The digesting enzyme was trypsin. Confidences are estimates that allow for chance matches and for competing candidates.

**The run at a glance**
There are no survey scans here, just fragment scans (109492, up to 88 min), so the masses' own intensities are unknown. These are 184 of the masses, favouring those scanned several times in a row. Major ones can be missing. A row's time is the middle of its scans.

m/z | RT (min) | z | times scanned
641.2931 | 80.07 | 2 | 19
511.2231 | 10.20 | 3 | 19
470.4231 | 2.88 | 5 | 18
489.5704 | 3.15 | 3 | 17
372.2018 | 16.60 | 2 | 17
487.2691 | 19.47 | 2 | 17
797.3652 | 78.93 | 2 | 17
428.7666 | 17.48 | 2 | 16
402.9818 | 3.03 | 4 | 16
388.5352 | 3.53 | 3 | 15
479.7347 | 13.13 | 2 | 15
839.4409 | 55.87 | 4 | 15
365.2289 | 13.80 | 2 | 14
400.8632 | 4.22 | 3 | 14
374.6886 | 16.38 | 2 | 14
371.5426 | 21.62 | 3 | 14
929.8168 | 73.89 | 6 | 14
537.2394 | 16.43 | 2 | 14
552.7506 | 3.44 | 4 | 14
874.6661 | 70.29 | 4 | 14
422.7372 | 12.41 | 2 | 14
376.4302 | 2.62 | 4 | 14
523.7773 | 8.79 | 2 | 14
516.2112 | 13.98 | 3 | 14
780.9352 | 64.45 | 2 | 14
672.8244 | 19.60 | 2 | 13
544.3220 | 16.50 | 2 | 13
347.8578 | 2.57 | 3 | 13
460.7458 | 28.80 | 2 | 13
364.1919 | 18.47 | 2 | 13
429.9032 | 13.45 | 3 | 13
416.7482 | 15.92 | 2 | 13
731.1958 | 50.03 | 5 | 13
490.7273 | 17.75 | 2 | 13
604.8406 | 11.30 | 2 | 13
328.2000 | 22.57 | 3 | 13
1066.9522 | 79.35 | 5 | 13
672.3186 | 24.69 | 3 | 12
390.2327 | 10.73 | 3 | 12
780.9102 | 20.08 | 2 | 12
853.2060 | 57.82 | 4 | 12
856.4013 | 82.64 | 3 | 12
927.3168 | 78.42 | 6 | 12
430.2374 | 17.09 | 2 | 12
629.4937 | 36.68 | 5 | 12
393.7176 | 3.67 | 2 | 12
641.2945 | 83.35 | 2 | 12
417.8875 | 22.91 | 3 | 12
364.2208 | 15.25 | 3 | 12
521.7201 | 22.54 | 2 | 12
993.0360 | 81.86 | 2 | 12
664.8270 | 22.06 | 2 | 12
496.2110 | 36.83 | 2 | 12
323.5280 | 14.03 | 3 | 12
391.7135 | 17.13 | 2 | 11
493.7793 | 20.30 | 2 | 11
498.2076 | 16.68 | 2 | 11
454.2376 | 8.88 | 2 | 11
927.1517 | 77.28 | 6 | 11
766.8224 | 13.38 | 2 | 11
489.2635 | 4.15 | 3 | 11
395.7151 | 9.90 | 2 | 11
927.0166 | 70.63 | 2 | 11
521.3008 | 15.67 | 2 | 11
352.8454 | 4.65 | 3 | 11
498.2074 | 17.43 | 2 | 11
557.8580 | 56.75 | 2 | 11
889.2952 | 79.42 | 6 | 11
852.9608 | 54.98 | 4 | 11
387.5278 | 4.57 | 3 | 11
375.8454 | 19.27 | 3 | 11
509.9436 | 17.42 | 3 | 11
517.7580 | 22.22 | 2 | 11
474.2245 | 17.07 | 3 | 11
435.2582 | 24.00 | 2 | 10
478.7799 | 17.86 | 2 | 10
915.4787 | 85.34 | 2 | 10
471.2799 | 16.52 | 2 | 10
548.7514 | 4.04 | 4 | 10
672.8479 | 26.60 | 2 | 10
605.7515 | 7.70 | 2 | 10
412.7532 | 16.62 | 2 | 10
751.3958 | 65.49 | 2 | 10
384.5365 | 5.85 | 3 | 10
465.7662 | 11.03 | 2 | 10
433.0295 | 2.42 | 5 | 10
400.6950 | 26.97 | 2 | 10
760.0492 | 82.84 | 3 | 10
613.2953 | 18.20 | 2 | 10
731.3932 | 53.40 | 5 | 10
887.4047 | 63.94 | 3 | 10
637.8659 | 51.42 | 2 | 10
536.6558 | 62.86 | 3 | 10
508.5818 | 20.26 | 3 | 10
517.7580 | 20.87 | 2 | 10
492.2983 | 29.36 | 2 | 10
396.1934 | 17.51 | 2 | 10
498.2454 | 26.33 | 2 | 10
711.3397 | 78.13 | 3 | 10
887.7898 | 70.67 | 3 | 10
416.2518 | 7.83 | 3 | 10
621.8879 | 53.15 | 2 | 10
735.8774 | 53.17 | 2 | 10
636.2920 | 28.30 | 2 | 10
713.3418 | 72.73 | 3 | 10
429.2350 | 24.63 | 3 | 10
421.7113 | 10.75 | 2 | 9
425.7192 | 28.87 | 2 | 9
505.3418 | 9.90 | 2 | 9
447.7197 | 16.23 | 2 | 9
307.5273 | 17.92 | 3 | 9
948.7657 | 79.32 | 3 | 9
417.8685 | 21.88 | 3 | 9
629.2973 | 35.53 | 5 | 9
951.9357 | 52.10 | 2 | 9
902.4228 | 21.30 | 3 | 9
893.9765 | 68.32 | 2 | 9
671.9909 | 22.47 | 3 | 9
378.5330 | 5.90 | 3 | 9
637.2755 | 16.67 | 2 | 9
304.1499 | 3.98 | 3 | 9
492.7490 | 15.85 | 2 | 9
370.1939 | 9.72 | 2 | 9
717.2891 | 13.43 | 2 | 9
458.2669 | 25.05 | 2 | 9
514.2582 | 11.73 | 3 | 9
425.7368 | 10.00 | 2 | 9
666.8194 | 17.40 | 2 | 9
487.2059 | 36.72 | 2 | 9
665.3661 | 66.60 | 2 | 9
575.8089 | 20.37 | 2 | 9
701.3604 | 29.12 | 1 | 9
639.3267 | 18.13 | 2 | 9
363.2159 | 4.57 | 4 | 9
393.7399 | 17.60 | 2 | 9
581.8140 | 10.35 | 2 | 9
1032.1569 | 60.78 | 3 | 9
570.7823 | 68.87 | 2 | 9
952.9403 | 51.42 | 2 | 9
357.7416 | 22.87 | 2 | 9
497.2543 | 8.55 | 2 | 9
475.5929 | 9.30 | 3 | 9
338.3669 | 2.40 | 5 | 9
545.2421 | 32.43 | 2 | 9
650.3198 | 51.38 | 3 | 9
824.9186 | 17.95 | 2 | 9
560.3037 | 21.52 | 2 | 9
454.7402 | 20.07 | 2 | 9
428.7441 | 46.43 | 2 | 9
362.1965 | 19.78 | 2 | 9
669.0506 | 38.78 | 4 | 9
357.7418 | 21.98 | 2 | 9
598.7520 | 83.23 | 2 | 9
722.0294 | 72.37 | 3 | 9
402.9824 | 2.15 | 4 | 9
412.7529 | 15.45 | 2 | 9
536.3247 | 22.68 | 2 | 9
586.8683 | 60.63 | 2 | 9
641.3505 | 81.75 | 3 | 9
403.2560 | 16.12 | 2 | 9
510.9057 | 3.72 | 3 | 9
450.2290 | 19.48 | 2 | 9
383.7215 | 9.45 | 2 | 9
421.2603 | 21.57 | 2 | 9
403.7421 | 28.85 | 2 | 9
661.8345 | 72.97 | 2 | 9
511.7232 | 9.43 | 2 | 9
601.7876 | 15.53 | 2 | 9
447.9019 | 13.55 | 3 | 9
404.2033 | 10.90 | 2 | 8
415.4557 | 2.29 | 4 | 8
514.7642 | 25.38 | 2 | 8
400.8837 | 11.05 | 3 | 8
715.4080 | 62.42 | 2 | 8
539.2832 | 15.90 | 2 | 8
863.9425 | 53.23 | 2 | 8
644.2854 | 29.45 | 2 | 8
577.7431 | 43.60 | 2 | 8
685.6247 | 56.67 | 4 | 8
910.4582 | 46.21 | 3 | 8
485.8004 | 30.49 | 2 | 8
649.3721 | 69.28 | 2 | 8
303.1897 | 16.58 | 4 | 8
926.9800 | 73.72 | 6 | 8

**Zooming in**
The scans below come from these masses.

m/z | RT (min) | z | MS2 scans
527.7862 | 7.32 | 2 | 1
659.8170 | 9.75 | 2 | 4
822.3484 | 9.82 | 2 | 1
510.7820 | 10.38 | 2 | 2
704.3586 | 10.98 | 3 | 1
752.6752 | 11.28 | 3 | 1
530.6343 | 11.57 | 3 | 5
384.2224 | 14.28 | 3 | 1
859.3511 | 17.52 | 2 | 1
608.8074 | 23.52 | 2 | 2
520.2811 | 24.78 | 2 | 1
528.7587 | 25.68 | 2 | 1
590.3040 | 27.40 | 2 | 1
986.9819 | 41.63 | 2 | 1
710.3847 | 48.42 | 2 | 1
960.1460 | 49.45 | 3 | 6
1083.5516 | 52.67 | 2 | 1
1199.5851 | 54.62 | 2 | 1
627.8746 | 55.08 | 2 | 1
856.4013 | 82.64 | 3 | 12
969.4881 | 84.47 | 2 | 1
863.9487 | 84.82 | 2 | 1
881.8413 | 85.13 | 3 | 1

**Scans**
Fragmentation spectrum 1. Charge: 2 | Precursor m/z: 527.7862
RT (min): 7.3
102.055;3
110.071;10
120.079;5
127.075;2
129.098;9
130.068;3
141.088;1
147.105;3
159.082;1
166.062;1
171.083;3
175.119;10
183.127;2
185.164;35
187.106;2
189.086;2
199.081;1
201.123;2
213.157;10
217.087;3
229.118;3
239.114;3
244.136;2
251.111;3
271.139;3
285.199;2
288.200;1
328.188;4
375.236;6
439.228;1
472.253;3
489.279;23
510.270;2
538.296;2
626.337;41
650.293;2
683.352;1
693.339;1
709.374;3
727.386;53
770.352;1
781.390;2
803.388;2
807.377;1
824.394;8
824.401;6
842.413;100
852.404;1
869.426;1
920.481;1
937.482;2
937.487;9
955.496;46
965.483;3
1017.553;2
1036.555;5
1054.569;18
Fragment matches: {"immonium H": 110.07, "y1": 175.12, "a2": 185.16, "int(SL)": 201.12, "b2": 213.16, "int(LD)": 229.12, "int(TH)": 239.11, "y2": 288.20, "b3": 328.19, "y3": 375.24, "y4-NH3": 472.25, "y4": 489.28, "y5": 626.34, "y6-H2O": 709.37, "y6": 727.39, "y7-H2O": 824.40, "y7": 842.41, "y8-H2O": 937.49, "y8": 955.50, "prec": 1054.57}
Interpretation: VLDTHNSLR
Est. probability: 99%

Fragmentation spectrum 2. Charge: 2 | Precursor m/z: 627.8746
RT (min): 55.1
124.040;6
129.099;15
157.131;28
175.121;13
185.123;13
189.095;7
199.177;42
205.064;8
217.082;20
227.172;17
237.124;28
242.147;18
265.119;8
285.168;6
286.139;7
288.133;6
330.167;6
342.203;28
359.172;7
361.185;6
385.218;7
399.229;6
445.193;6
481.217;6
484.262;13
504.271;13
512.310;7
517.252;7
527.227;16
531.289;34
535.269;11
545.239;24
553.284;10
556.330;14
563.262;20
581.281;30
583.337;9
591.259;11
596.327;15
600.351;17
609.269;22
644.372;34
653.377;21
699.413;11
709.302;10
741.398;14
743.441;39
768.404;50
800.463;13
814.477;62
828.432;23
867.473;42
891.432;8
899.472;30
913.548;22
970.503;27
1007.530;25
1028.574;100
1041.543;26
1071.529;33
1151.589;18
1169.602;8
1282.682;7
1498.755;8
Fragment matches: {"y1": 175.12, "b2": 227.17, "int(DVA)": 286.14, "b3": 342.20, "y3": 361.19, "y8-NH3^2": 399.23, "b5": 512.31, "y5": 531.29, "y6": 644.37, "y7": 743.44, "y8": 814.48, "y9": 913.55, "y10": 1028.57}
Interpretation: LIDVAVLGIGER
Est. probability: 99%
Likely interfering peptide: TYSELDPSLSEIQAAASSAVTAHR, charge 4, m/z 626.81; its peaks: b2 265.12, y4 484.26, b6 709.30, y7 741.40, y8 828.43, y9 899.47, y10 970.50, y11 1041.54, y12 1169.60, y13 1282.68, y15 1498.76

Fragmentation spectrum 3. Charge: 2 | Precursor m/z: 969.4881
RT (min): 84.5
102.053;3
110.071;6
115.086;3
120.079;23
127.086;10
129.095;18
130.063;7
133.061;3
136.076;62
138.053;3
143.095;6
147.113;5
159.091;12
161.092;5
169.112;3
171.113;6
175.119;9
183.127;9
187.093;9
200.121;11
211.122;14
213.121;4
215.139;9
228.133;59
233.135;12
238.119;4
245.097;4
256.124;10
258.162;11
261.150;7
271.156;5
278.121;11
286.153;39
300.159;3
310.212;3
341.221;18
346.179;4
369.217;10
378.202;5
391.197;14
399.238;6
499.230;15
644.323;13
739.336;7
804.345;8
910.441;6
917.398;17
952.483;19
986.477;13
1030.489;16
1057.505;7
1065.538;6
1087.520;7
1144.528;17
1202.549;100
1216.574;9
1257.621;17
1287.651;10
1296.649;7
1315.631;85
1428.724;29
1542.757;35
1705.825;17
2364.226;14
Fragment matches: {"y1-H2O": 102.05, "immonium H": 110.07, "immonium F": 120.08, "immonium Y": 136.08, "immonium W": 159.09, "y2-H2O": 215.14, "int(LN)": 228.13, "a2": 258.16, "b2": 286.15, "int(ILN)": 341.22, "y3-H2O": 378.20, "int(LNY)": 391.20, "b3": 399.24, "y11-H2O^2": 644.32, "b8": 986.48, "b9": 1087.52, "b10": 1202.55, "b11": 1315.63, "b12": 1428.72, "b13": 1542.76, "b14": 1705.83}
Interpretation: VWLSFTHDTDILNYLT
Est. probability: 99%

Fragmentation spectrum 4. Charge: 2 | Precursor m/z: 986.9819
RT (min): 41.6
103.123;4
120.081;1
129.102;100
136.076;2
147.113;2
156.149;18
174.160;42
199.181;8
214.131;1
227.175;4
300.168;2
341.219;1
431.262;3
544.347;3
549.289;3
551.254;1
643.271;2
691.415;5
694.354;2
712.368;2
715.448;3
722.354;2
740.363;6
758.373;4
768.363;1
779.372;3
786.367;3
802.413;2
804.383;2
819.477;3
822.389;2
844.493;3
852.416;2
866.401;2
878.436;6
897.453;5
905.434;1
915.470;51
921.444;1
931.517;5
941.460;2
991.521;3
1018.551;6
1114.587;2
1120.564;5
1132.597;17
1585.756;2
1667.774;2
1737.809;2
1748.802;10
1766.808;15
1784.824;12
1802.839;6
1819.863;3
Fragment matches: none
Interpretation: unknown

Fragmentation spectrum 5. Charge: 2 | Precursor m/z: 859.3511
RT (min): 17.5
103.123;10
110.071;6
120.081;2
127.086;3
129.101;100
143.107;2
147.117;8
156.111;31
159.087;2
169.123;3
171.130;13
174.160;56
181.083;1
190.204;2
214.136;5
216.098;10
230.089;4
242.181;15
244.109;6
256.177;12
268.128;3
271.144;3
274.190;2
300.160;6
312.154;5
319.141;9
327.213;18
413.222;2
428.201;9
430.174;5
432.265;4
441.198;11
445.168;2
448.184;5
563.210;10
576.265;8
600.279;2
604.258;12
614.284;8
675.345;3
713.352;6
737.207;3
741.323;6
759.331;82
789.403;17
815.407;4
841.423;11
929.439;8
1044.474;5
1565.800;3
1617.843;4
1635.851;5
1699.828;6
Fragment matches: {"immonium H": 110.07, "b2": 216.10, "int(PVD)": 312.15, "y2": 319.14, "y3-H2O": 430.17, "int(PVDE)": 441.20, "b4": 445.17, "y3": 448.18, "y4": 563.21, "int(PVDEY)": 604.26, "y6-H2O": 741.32, "y6": 759.33, "y8": 929.44, "y9": 1044.47}
Interpretation: TNNDNDDGIPVDEYH
Est. probability: 99%

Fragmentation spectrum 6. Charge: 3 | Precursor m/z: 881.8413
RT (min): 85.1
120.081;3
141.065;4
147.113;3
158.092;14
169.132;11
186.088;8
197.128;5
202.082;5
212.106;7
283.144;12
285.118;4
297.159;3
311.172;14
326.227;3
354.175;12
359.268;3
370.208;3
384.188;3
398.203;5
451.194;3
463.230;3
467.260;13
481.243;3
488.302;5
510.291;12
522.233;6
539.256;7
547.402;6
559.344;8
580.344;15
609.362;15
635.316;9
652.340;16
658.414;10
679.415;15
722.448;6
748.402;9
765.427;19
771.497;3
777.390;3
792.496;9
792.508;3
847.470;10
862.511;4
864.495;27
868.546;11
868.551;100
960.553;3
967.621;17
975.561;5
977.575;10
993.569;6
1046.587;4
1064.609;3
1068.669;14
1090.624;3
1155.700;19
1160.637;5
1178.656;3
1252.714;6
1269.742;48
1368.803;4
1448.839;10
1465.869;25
Fragment matches: {"y1": 147.11, "a2": 158.09, "int(PV-CO)": 169.13, "b2": 186.09, "int(PV)": 197.13, "int(SN)": 202.08, "b3": 283.14, "int(NPV)": 311.17, "int(APNA)": 354.18, "y3": 359.27, "int(NAAI)": 370.21, "int(SNPV)": 398.20, "b5-NH3": 451.19, "int(PNAAI)": 467.26, "y4": 488.30, "int(PIVAE)": 510.29, "b6-NH3": 522.23, "b6": 539.26, "y5": 559.34, "int(PNAAIL)": 580.34, "int(PIVAEV)": 609.36, "b7-NH3": 635.32, "b7": 652.34, "y6": 658.41, "b8-NH3": 748.40, "b8": 765.43, "y7": 771.50, "b9-NH3": 847.47, "b9": 864.50, "y8": 868.55, "b10-NH3": 960.55, "y9": 967.62, "b10": 977.58, "b11": 1064.61, "y10": 1068.67, "y11": 1155.70, "b12-H2O": 1160.64, "b12": 1178.66, "y12-NH3": 1252.71, "y12": 1269.74, "y13": 1368.80, "y14-NH3": 1448.84, "y14": 1465.87}
Interpretation: NAPNAAILVISNPVNSTVPIVAEVLK
Est. probability: 99%

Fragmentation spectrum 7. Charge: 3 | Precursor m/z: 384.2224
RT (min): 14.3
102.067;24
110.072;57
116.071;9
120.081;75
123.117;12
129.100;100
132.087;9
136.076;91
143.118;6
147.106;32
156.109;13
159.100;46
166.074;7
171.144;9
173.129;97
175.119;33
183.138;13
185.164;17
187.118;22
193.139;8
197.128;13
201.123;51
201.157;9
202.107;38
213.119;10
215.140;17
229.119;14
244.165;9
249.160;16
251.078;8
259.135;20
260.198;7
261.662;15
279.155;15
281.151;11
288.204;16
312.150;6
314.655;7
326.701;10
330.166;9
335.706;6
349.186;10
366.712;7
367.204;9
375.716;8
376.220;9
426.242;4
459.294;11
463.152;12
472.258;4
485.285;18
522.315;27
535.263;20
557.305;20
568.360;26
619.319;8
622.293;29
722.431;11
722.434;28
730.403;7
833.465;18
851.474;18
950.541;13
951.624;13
Fragment matches: {"immonium H": 110.07, "a2": 173.13, "y1": 175.12, "b2": 201.12, "y4^2": 261.66, "y2": 288.20, "int(VET)": 330.17, "y7^2": 426.24, "y4": 522.32, "y6": 722.43, "y7-H2O": 833.47, "y7": 851.47, "y8": 950.54}
Interpretation: SLVETVHPIR
Est. probability: 99%

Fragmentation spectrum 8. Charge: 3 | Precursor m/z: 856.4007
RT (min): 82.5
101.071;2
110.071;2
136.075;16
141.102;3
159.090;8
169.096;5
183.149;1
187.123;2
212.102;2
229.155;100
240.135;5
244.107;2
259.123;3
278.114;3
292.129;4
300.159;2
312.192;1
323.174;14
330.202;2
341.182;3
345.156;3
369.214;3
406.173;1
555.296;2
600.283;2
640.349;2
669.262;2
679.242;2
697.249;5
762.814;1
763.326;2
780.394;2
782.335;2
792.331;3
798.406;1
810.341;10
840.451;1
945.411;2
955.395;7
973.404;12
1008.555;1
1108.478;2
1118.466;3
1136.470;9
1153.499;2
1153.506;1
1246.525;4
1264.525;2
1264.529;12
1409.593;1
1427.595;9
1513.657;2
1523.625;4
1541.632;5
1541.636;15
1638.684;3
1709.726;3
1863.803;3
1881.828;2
Fragment matches: {"immonium Q": 101.07, "immonium H": 110.07, "immonium Y": 136.08, "int(PA-CO)": 141.10, "immonium W": 159.09, "int(PA)": 169.10, "int(NP)": 212.10, "y2": 229.16, "int(PAA)": 240.14, "int(WG)": 244.11, "int(YN)": 278.11, "int(YQ)": 292.13, "y3-H2O": 312.19, "y3": 330.20, "int(PAAT)": 341.18, "int(WGT)": 345.16, "y4-H2O": 369.21, "int(QYN)": 406.17, "y5-H2O": 555.30, "int(PAATIW)": 640.35, "b5-H2O": 679.24, "b11-NH3^2": 762.81, "b6-H2O": 792.33, "b6": 810.34, "a7": 945.41, "b7-H2O": 955.40, "b7": 973.40, "y10-H2O": 1008.56, "a8": 1108.48, "b8-H2O": 1118.47, "b8": 1136.47, "b9-H2O": 1246.53, "b9": 1264.53, "b10": 1427.60, "b11-H2O": 1523.63, "b11": 1541.63, "b12": 1638.68, "b13": 1709.73, "b15-H2O": 1863.80}
Interpretation: EEDWHLYYQYNPAATIWGTPL
Est. probability: 99%

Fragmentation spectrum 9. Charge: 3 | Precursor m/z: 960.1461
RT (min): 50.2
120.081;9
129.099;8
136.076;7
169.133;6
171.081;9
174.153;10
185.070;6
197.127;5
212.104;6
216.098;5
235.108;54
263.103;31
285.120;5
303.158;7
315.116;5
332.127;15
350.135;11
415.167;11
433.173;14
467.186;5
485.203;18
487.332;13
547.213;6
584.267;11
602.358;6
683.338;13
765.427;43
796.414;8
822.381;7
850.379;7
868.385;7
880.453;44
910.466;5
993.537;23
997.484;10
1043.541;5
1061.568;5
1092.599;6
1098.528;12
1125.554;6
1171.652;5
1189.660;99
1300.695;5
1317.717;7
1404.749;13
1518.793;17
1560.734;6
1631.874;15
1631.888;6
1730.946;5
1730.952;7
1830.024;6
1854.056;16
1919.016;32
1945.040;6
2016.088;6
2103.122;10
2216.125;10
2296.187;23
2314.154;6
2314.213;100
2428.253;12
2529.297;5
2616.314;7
Fragment matches: {"immonium F": 120.08, "immonium Y": 136.08, "int(PV-CO)": 169.13, "int(PV)": 197.13, "int(NP)": 212.10, "int(TN)": 216.10, "a2": 235.11, "b2": 263.10, "b3-H2O": 332.13, "b3": 350.14, "b4-H2O": 433.17, "int(PNSAD)": 485.20, "y4": 487.33, "b5-H2O": 547.21, "int(PNSADV)": 584.27, "y5": 602.36, "y6": 765.43, "y7": 880.45, "y8": 993.54, "y19-NH3^2": 1043.54, "y9": 1092.60, "y10-H2O": 1171.65, "y10": 1189.66, "y11-NH3": 1300.70, "y11": 1317.72, "y12": 1404.75, "y13": 1518.79, "y14": 1631.87, "y15": 1730.95, "y16": 1830.02, "y17": 1945.04, "y18": 2016.09, "y19": 2103.12, "y21-H2O": 2296.19, "y21": 2314.21, "y22": 2428.25, "y23": 2529.30, "y24": 2616.31}
Interpretation: DFSTNPNSADVVLNSQPVLN[+0.9840]YDALRK
Est. probability: 99%

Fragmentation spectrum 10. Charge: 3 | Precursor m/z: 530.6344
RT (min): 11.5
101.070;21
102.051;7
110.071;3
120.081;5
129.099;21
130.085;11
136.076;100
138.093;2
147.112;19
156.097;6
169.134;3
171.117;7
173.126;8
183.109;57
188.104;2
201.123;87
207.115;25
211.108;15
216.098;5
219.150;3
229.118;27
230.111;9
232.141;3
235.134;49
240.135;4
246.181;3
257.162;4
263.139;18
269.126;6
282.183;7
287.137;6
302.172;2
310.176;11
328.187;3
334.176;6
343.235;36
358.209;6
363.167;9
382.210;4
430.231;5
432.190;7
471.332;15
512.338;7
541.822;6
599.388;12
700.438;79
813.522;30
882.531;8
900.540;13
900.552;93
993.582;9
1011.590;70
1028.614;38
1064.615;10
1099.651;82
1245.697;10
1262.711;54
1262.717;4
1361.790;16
Fragment matches: {"immonium Q": 101.07, "y1-NH3": 130.09, "immonium Y": 136.08, "y1": 147.11, "int(QS-CO)": 188.10, "a2": 201.12, "b2-H2O": 211.11, "int(QS)": 216.10, "b2": 229.12, "y2": 246.18, "int(QK)": 257.16, "int(VY)": 263.14, "int(AQS-H2O)": 269.13, "int(AQS)": 287.14, "int(SIT)": 302.17, "b3-H2O": 310.18, "b3": 328.19, "int(VYA)": 334.18, "y3": 343.24, "int(TQK)": 358.21, "int(YAQ)": 363.17, "int(QSIT)": 430.23, "y4": 471.33, "y10-NH3^2": 541.82, "y5": 599.39, "y6": 700.44, "y7": 813.52, "y8-H2O": 882.53, "y8": 900.55, "y9-NH3": 1011.59, "y9": 1028.61, "y10": 1099.65, "y11-NH3": 1245.70, "y11": 1262.71, "y12": 1361.79}
Interpretation: EVVYAQSITQKPVK
Est. probability: 99%

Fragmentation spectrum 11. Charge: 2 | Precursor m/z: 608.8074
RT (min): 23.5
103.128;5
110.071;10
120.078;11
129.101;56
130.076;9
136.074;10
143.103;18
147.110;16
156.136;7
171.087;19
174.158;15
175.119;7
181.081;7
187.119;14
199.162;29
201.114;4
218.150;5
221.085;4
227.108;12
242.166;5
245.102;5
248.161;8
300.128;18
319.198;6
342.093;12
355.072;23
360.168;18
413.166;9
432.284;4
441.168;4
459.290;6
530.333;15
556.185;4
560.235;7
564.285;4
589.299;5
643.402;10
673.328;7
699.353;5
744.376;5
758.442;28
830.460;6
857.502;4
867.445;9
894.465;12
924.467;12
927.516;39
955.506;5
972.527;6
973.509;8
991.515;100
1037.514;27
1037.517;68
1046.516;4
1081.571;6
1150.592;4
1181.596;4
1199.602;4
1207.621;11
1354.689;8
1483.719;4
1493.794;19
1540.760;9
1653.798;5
Fragment matches: {"y1-H2O": 129.10, "y1": 147.11, "y2": 218.15, "b3-H2O": 342.09, "b4-H2O": 441.17, "y5": 459.29, "y6": 530.33, "b5-H2O": 556.19, "y7": 643.40, "y8": 758.44, "y9": 857.50, "y10-NH3": 955.51, "y10": 972.53}
Interpretation: EDDVDIAVAAAK
Est. probability: 90%

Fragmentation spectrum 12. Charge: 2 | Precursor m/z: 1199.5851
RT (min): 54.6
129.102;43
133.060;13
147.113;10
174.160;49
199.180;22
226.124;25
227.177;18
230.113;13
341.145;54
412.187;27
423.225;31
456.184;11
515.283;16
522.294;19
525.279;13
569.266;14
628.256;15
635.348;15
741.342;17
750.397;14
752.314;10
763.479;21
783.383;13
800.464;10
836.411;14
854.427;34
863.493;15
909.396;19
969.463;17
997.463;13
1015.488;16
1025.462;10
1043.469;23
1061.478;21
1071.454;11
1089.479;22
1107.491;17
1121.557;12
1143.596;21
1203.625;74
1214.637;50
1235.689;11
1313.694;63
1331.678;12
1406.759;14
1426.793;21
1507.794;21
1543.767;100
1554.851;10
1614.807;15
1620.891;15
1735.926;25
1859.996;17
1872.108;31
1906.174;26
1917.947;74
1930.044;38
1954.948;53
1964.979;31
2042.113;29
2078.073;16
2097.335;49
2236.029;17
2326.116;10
Fragment matches: {"y1-H2O": 129.10, "y1": 147.11, "a2": 199.18, "b2": 227.18, "int(DPQ)": 341.15, "y3": 423.23, "y4": 522.29, "y6": 750.40, "b7": 783.38, "b8-H2O": 836.41, "b8": 854.43, "y7": 863.49, "y17-NH3^2": 969.46, "y10": 1203.63, "y11-H2O": 1313.69, "y11": 1331.68, "y13": 1543.77, "y14": 1614.81, "y17": 1954.95}
Interpretation: LITDPQDAPDQPQDLDIVFEK with an M+1 precursor
Est. probability: 90%

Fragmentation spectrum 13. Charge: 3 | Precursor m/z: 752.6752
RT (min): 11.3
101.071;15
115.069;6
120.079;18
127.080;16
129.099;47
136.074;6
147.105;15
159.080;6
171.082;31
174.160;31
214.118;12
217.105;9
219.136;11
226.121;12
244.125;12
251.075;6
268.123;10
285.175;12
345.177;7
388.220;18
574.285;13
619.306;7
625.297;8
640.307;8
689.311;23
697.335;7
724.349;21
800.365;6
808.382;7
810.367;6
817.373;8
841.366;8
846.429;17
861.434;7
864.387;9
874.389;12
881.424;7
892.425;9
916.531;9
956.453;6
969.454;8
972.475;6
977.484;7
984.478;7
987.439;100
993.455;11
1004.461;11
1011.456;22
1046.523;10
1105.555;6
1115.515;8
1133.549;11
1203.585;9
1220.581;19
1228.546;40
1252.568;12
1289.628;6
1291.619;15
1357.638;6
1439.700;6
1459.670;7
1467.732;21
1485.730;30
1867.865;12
Fragment matches: none
Interpretation: no peptide assigned

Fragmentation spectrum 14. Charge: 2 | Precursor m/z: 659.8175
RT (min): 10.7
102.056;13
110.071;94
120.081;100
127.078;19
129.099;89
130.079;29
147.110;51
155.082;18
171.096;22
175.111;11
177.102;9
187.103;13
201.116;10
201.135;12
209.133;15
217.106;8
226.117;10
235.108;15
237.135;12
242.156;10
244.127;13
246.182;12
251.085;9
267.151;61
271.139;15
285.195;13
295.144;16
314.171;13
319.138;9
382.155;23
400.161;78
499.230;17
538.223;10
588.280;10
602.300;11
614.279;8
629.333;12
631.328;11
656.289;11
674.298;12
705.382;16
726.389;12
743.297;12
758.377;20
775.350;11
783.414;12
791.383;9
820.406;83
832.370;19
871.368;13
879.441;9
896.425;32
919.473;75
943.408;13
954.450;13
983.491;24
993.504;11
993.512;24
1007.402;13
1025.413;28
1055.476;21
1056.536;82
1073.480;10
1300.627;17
Fragment matches: {"immonium E": 102.06, "immonium H": 110.07, "immonium F": 120.08, "a2": 235.11, "int(HV)": 237.14, "y2": 246.18, "b3-H2O": 382.16, "b3": 400.16, "b4": 499.23, "y10^2": 602.30, "y6": 705.38, "b6": 743.30, "y7": 820.41, "b7": 871.37, "y8": 919.47, "y9": 1056.54}
Interpretation: DFHVDEQTTVK
Est. probability: 99%

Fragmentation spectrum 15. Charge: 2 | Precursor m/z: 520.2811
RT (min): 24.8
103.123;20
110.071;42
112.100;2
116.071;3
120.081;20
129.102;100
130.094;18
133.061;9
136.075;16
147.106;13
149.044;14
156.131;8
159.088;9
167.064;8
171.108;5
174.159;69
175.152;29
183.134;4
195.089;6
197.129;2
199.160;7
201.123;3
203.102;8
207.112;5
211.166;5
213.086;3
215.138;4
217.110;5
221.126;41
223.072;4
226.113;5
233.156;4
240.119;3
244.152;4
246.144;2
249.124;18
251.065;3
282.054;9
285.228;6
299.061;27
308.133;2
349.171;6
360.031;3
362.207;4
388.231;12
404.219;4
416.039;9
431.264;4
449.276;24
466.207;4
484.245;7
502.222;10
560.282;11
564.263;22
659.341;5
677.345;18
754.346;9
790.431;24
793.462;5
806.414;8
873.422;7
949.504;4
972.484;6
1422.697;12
Fragment matches: {"immonium F": 120.08, "y1-H2O": 129.10, "a2": 221.13, "b2": 249.12, "y3": 349.17, "b3": 362.21, "y6": 564.26, "y7-H2O": 659.34, "y7": 677.35, "y8": 790.43}
Interpretation: TFLISGASDK with an M+1 precursor
Est. probability: 60%
Close rivals: none of these (40%)

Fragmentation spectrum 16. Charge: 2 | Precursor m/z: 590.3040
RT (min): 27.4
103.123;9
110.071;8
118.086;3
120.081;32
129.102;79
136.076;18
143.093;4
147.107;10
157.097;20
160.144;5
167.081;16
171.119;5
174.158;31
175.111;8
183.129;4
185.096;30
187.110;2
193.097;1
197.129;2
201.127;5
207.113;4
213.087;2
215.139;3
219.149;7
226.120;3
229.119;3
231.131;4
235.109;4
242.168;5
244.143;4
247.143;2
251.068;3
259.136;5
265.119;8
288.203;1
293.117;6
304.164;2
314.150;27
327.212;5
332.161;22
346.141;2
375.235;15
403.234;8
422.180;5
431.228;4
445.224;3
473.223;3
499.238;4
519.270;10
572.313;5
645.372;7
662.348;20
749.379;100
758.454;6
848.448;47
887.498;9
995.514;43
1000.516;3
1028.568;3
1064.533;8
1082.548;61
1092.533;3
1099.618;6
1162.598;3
Fragment matches: {"immonium F": 120.08, "a2": 157.10, "b2-H2O": 167.08, "int(VS)": 187.11, "int(SF-CO)": 207.11, "int(FV-CO)": 219.15, "int(SF)": 235.11, "int(FV)": 247.14, "y2": 288.20, "a3": 304.16, "b3-H2O": 314.15, "b3": 332.16, "y3": 375.24, "a4": 403.23, "b4": 431.23, "y6": 662.35, "y7": 749.38, "y8": 848.45, "y9": 995.51, "y10-H2O": 1064.53, "y10": 1082.55}
Interpretation: PSFVSATDSLR
Est. probability: 99%

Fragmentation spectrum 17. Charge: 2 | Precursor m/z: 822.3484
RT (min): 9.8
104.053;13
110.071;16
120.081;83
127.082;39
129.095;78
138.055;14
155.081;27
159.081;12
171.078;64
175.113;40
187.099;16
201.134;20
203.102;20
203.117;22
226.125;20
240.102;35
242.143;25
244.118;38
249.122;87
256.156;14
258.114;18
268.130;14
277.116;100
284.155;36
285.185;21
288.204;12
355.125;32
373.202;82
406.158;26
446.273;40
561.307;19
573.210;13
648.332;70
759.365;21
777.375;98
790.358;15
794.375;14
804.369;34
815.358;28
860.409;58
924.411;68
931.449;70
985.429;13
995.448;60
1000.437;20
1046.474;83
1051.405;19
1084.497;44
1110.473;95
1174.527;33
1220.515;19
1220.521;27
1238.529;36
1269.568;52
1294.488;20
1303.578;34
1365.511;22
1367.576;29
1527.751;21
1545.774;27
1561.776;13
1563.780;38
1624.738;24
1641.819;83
Fragment matches: {"immonium M": 104.05, "immonium F": 120.08, "a2": 249.12, "b2": 277.12, "y2": 288.20, "b3": 406.16, "y4": 446.27, "y6": 648.33, "y7-H2O": 759.37, "y7": 777.38, "y8-CH4SO": 860.41, "y8": 924.41, "y9-CH4SO": 931.45, "y9": 995.45, "y10-CH4SO": 1046.47, "y10": 1110.47, "y11-H2O": 1220.52, "y11": 1238.53, "y12-CH4SO": 1303.58, "y12": 1367.58}
Interpretation: FEEQDAM[+15.9949]ESDSALR
Est. probability: 99%

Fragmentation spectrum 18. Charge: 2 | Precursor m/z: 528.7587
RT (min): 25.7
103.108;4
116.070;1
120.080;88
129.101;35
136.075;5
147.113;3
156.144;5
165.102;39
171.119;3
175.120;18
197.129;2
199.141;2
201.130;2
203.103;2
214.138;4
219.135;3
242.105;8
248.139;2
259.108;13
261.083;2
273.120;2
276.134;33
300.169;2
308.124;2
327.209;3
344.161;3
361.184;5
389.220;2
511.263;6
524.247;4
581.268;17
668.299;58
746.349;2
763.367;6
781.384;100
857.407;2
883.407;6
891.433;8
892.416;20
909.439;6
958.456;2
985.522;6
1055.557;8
Fragment matches: {"immonium F": 120.08, "immonium Y": 136.08, "y1": 175.12, "a2": 248.14, "b2-NH3": 259.11, "y2-NH3": 273.12, "b2": 276.13, "int(SGY)": 308.12, "y3": 361.18, "b3": 389.22, "y4": 524.25, "y5": 581.27, "y6": 668.30, "y7-H2O": 763.37, "y7": 781.38, "y8-H2O": 891.43, "y8-NH3": 892.42, "y8": 909.44}
Interpretation: FQLSGYADR
Est. probability: 99%

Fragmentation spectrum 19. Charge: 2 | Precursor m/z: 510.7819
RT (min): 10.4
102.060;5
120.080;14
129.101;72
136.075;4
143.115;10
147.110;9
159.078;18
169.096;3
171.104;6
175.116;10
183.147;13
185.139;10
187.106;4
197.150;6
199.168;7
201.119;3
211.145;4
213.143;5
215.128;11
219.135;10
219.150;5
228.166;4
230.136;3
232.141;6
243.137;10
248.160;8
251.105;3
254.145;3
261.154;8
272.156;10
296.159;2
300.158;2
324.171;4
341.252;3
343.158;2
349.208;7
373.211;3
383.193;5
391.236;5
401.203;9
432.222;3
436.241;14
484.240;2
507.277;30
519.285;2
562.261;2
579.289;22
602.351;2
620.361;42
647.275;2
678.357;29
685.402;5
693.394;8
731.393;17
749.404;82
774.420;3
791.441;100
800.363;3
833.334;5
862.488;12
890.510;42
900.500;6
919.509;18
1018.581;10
Fragment matches: {"y1-H2O": 129.10, "y1": 147.11, "b2": 159.08, "y2": 248.16, "y5^2": 254.15, "int(GIE)": 300.16, "y3": 349.21, "a4": 373.21, "b4-H2O": 383.19, "b4": 401.20, "y4": 436.24, "y5": 507.28, "y6-H2O": 602.35, "y6": 620.36, "y7-H2O": 731.39, "y7": 749.40, "y8": 862.49, "y9": 919.51}
Interpretation: TGIEIASTTK
Est. probability: 99%

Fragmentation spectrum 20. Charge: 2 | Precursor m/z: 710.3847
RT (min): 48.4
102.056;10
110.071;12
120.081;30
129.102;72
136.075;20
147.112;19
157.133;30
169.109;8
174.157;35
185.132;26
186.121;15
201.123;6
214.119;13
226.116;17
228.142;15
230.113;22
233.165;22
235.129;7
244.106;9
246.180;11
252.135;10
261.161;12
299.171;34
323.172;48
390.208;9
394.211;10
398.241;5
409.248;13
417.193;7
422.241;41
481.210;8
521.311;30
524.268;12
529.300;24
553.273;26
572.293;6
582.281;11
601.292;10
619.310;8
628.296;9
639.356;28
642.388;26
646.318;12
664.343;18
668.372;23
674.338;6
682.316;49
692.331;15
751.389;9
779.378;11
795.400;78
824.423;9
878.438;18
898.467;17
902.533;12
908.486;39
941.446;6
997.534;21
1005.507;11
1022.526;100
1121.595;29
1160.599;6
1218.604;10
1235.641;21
Fragment matches: {"immonium E": 102.06, "immonium Y": 136.08, "a2": 157.13, "b3": 299.17, "y4": 390.21, "b4": 398.24, "y5": 553.27, "y6": 682.32, "y7": 795.40, "y8": 908.49, "y9-NH3": 1005.51, "y9": 1022.53, "y10": 1121.60, "y11-NH3": 1218.60, "y11": 1235.64}
Interpretation: ALNVNLLEYTGGR
Est. probability: 99%

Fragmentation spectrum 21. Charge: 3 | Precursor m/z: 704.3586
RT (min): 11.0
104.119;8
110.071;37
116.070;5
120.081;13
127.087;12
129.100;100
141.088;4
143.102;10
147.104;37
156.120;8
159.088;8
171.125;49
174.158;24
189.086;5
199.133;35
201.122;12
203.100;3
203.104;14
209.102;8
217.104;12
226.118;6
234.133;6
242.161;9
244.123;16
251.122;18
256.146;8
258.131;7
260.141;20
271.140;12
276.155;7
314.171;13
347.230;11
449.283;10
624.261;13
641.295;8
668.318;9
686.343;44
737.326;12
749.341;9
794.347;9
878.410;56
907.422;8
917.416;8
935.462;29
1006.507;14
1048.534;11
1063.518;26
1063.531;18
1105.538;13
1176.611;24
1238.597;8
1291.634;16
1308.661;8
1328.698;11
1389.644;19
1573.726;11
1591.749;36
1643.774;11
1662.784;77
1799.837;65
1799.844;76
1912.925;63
Fragment matches: {"immonium H": 110.07, "y3": 347.23, "b4": 449.28, "y8": 878.41, "b9": 935.46, "y9": 1006.51, "b10": 1048.53, "y10": 1063.53, "y11": 1176.61, "y12": 1291.63, "y13-NH3": 1389.64, "y15-H2O": 1573.73, "y15": 1591.75, "y16": 1662.78, "y17": 1799.84, "y18": 1912.93}
Interpretation: VVIHAGQDDLGKGDTEESLK
Est. probability: 99%

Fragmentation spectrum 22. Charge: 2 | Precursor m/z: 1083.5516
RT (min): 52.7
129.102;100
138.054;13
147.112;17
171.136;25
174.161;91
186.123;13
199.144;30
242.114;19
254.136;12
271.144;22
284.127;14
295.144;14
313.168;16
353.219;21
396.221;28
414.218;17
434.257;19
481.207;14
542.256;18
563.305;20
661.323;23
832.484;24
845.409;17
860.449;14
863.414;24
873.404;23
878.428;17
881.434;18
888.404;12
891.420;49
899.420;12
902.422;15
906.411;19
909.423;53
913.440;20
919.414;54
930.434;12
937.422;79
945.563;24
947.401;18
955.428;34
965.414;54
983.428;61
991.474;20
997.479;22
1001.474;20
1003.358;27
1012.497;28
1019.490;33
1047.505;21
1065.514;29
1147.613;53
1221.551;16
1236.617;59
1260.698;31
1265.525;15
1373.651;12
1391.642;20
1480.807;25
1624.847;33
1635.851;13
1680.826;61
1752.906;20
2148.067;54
Fragment matches: {"y1-H2O": 129.10, "y1": 147.11, "b3": 242.11, "b4-H2O": 295.14, "y4": 434.26, "b7": 542.26, "y5": 563.31, "y8": 832.48, "b11": 906.41, "y9": 945.56, "b12-H2O": 1001.47, "b12": 1019.49, "y11": 1147.61, "b14": 1221.55, "y12": 1260.70, "b16-H2O": 1373.65, "b16": 1391.64, "y14": 1480.81, "y16": 1624.85, "y18": 1752.91}
Interpretation: PGSATGAGSGYISDLGLVESTVK
Est. probability: 99%

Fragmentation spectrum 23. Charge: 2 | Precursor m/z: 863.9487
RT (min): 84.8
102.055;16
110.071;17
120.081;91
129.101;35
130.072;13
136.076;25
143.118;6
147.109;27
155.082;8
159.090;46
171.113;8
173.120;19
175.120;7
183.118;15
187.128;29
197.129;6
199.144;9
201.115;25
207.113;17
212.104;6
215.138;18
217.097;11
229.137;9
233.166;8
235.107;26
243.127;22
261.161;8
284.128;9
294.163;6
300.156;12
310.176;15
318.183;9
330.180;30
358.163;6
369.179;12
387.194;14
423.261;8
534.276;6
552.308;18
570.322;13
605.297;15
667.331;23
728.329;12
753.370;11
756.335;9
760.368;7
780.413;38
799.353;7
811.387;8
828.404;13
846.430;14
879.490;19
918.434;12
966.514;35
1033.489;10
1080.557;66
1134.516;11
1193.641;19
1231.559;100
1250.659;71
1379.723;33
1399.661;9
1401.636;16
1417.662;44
Fragment matches: {"immonium E": 102.06, "immonium F": 120.08, "y1-H2O": 129.10, "immonium Y": 136.08, "int(GL-CO)": 143.12, "int(GL)": 171.11, "a2": 207.11, "b2-H2O": 217.10, "b2": 235.11, "int(LEG)": 300.16, "y2": 310.18, "b3-H2O": 330.18, "int(LDE)": 358.16, "y3": 423.26, "y4": 552.31, "y5": 667.33, "y6": 780.41, "y7": 879.49, "y8": 966.51, "y9": 1080.56, "y10": 1193.64, "y11": 1250.66}
Interpretation: FSLEGLNSVLDELYK
Est. probability: 99%

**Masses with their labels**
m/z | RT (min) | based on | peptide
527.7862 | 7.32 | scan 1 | VLDTHNSLR
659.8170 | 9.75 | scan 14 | DFHVDEQTTVK
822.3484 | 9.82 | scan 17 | FEEQDAM[+15.9949]ESDSALR
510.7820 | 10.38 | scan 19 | TGIEIASTTK
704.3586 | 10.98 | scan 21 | VVIHAGQDDLGKGDTEESLK
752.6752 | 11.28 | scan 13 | unlabelled
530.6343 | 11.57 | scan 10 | EVVYAQSITQKPVK
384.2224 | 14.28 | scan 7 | SLVETVHPIR
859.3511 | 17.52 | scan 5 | TNNDNDDGIPVDEYH
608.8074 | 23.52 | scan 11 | EDDVDIAVAAAK
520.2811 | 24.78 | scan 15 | TFLISGASDK with an M+1 precursor (uncertain)
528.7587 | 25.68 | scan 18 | FQLSGYADR
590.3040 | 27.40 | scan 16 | PSFVSATDSLR
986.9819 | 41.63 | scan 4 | unlabelled
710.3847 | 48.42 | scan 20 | ALNVNLLEYTGGR
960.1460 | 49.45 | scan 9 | DFSTNPNSADVVLNSQPVLN[+0.9840]YDALRK
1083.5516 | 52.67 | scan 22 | PGSATGAGSGYISDLGLVESTVK
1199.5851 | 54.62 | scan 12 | LITDPQDAPDQPQDLDIVFEK with an M+1 precursor
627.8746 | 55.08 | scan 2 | LIDVAVLGIGER
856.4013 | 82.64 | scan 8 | EEDWHLYYQYNPAATIWGTPL
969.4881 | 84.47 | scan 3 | VWLSFTHDTDILNYLT
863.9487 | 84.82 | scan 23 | FSLEGLNSVLDELYK
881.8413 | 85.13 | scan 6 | NAPNAAILVISNPVNSTVPIVAEVLK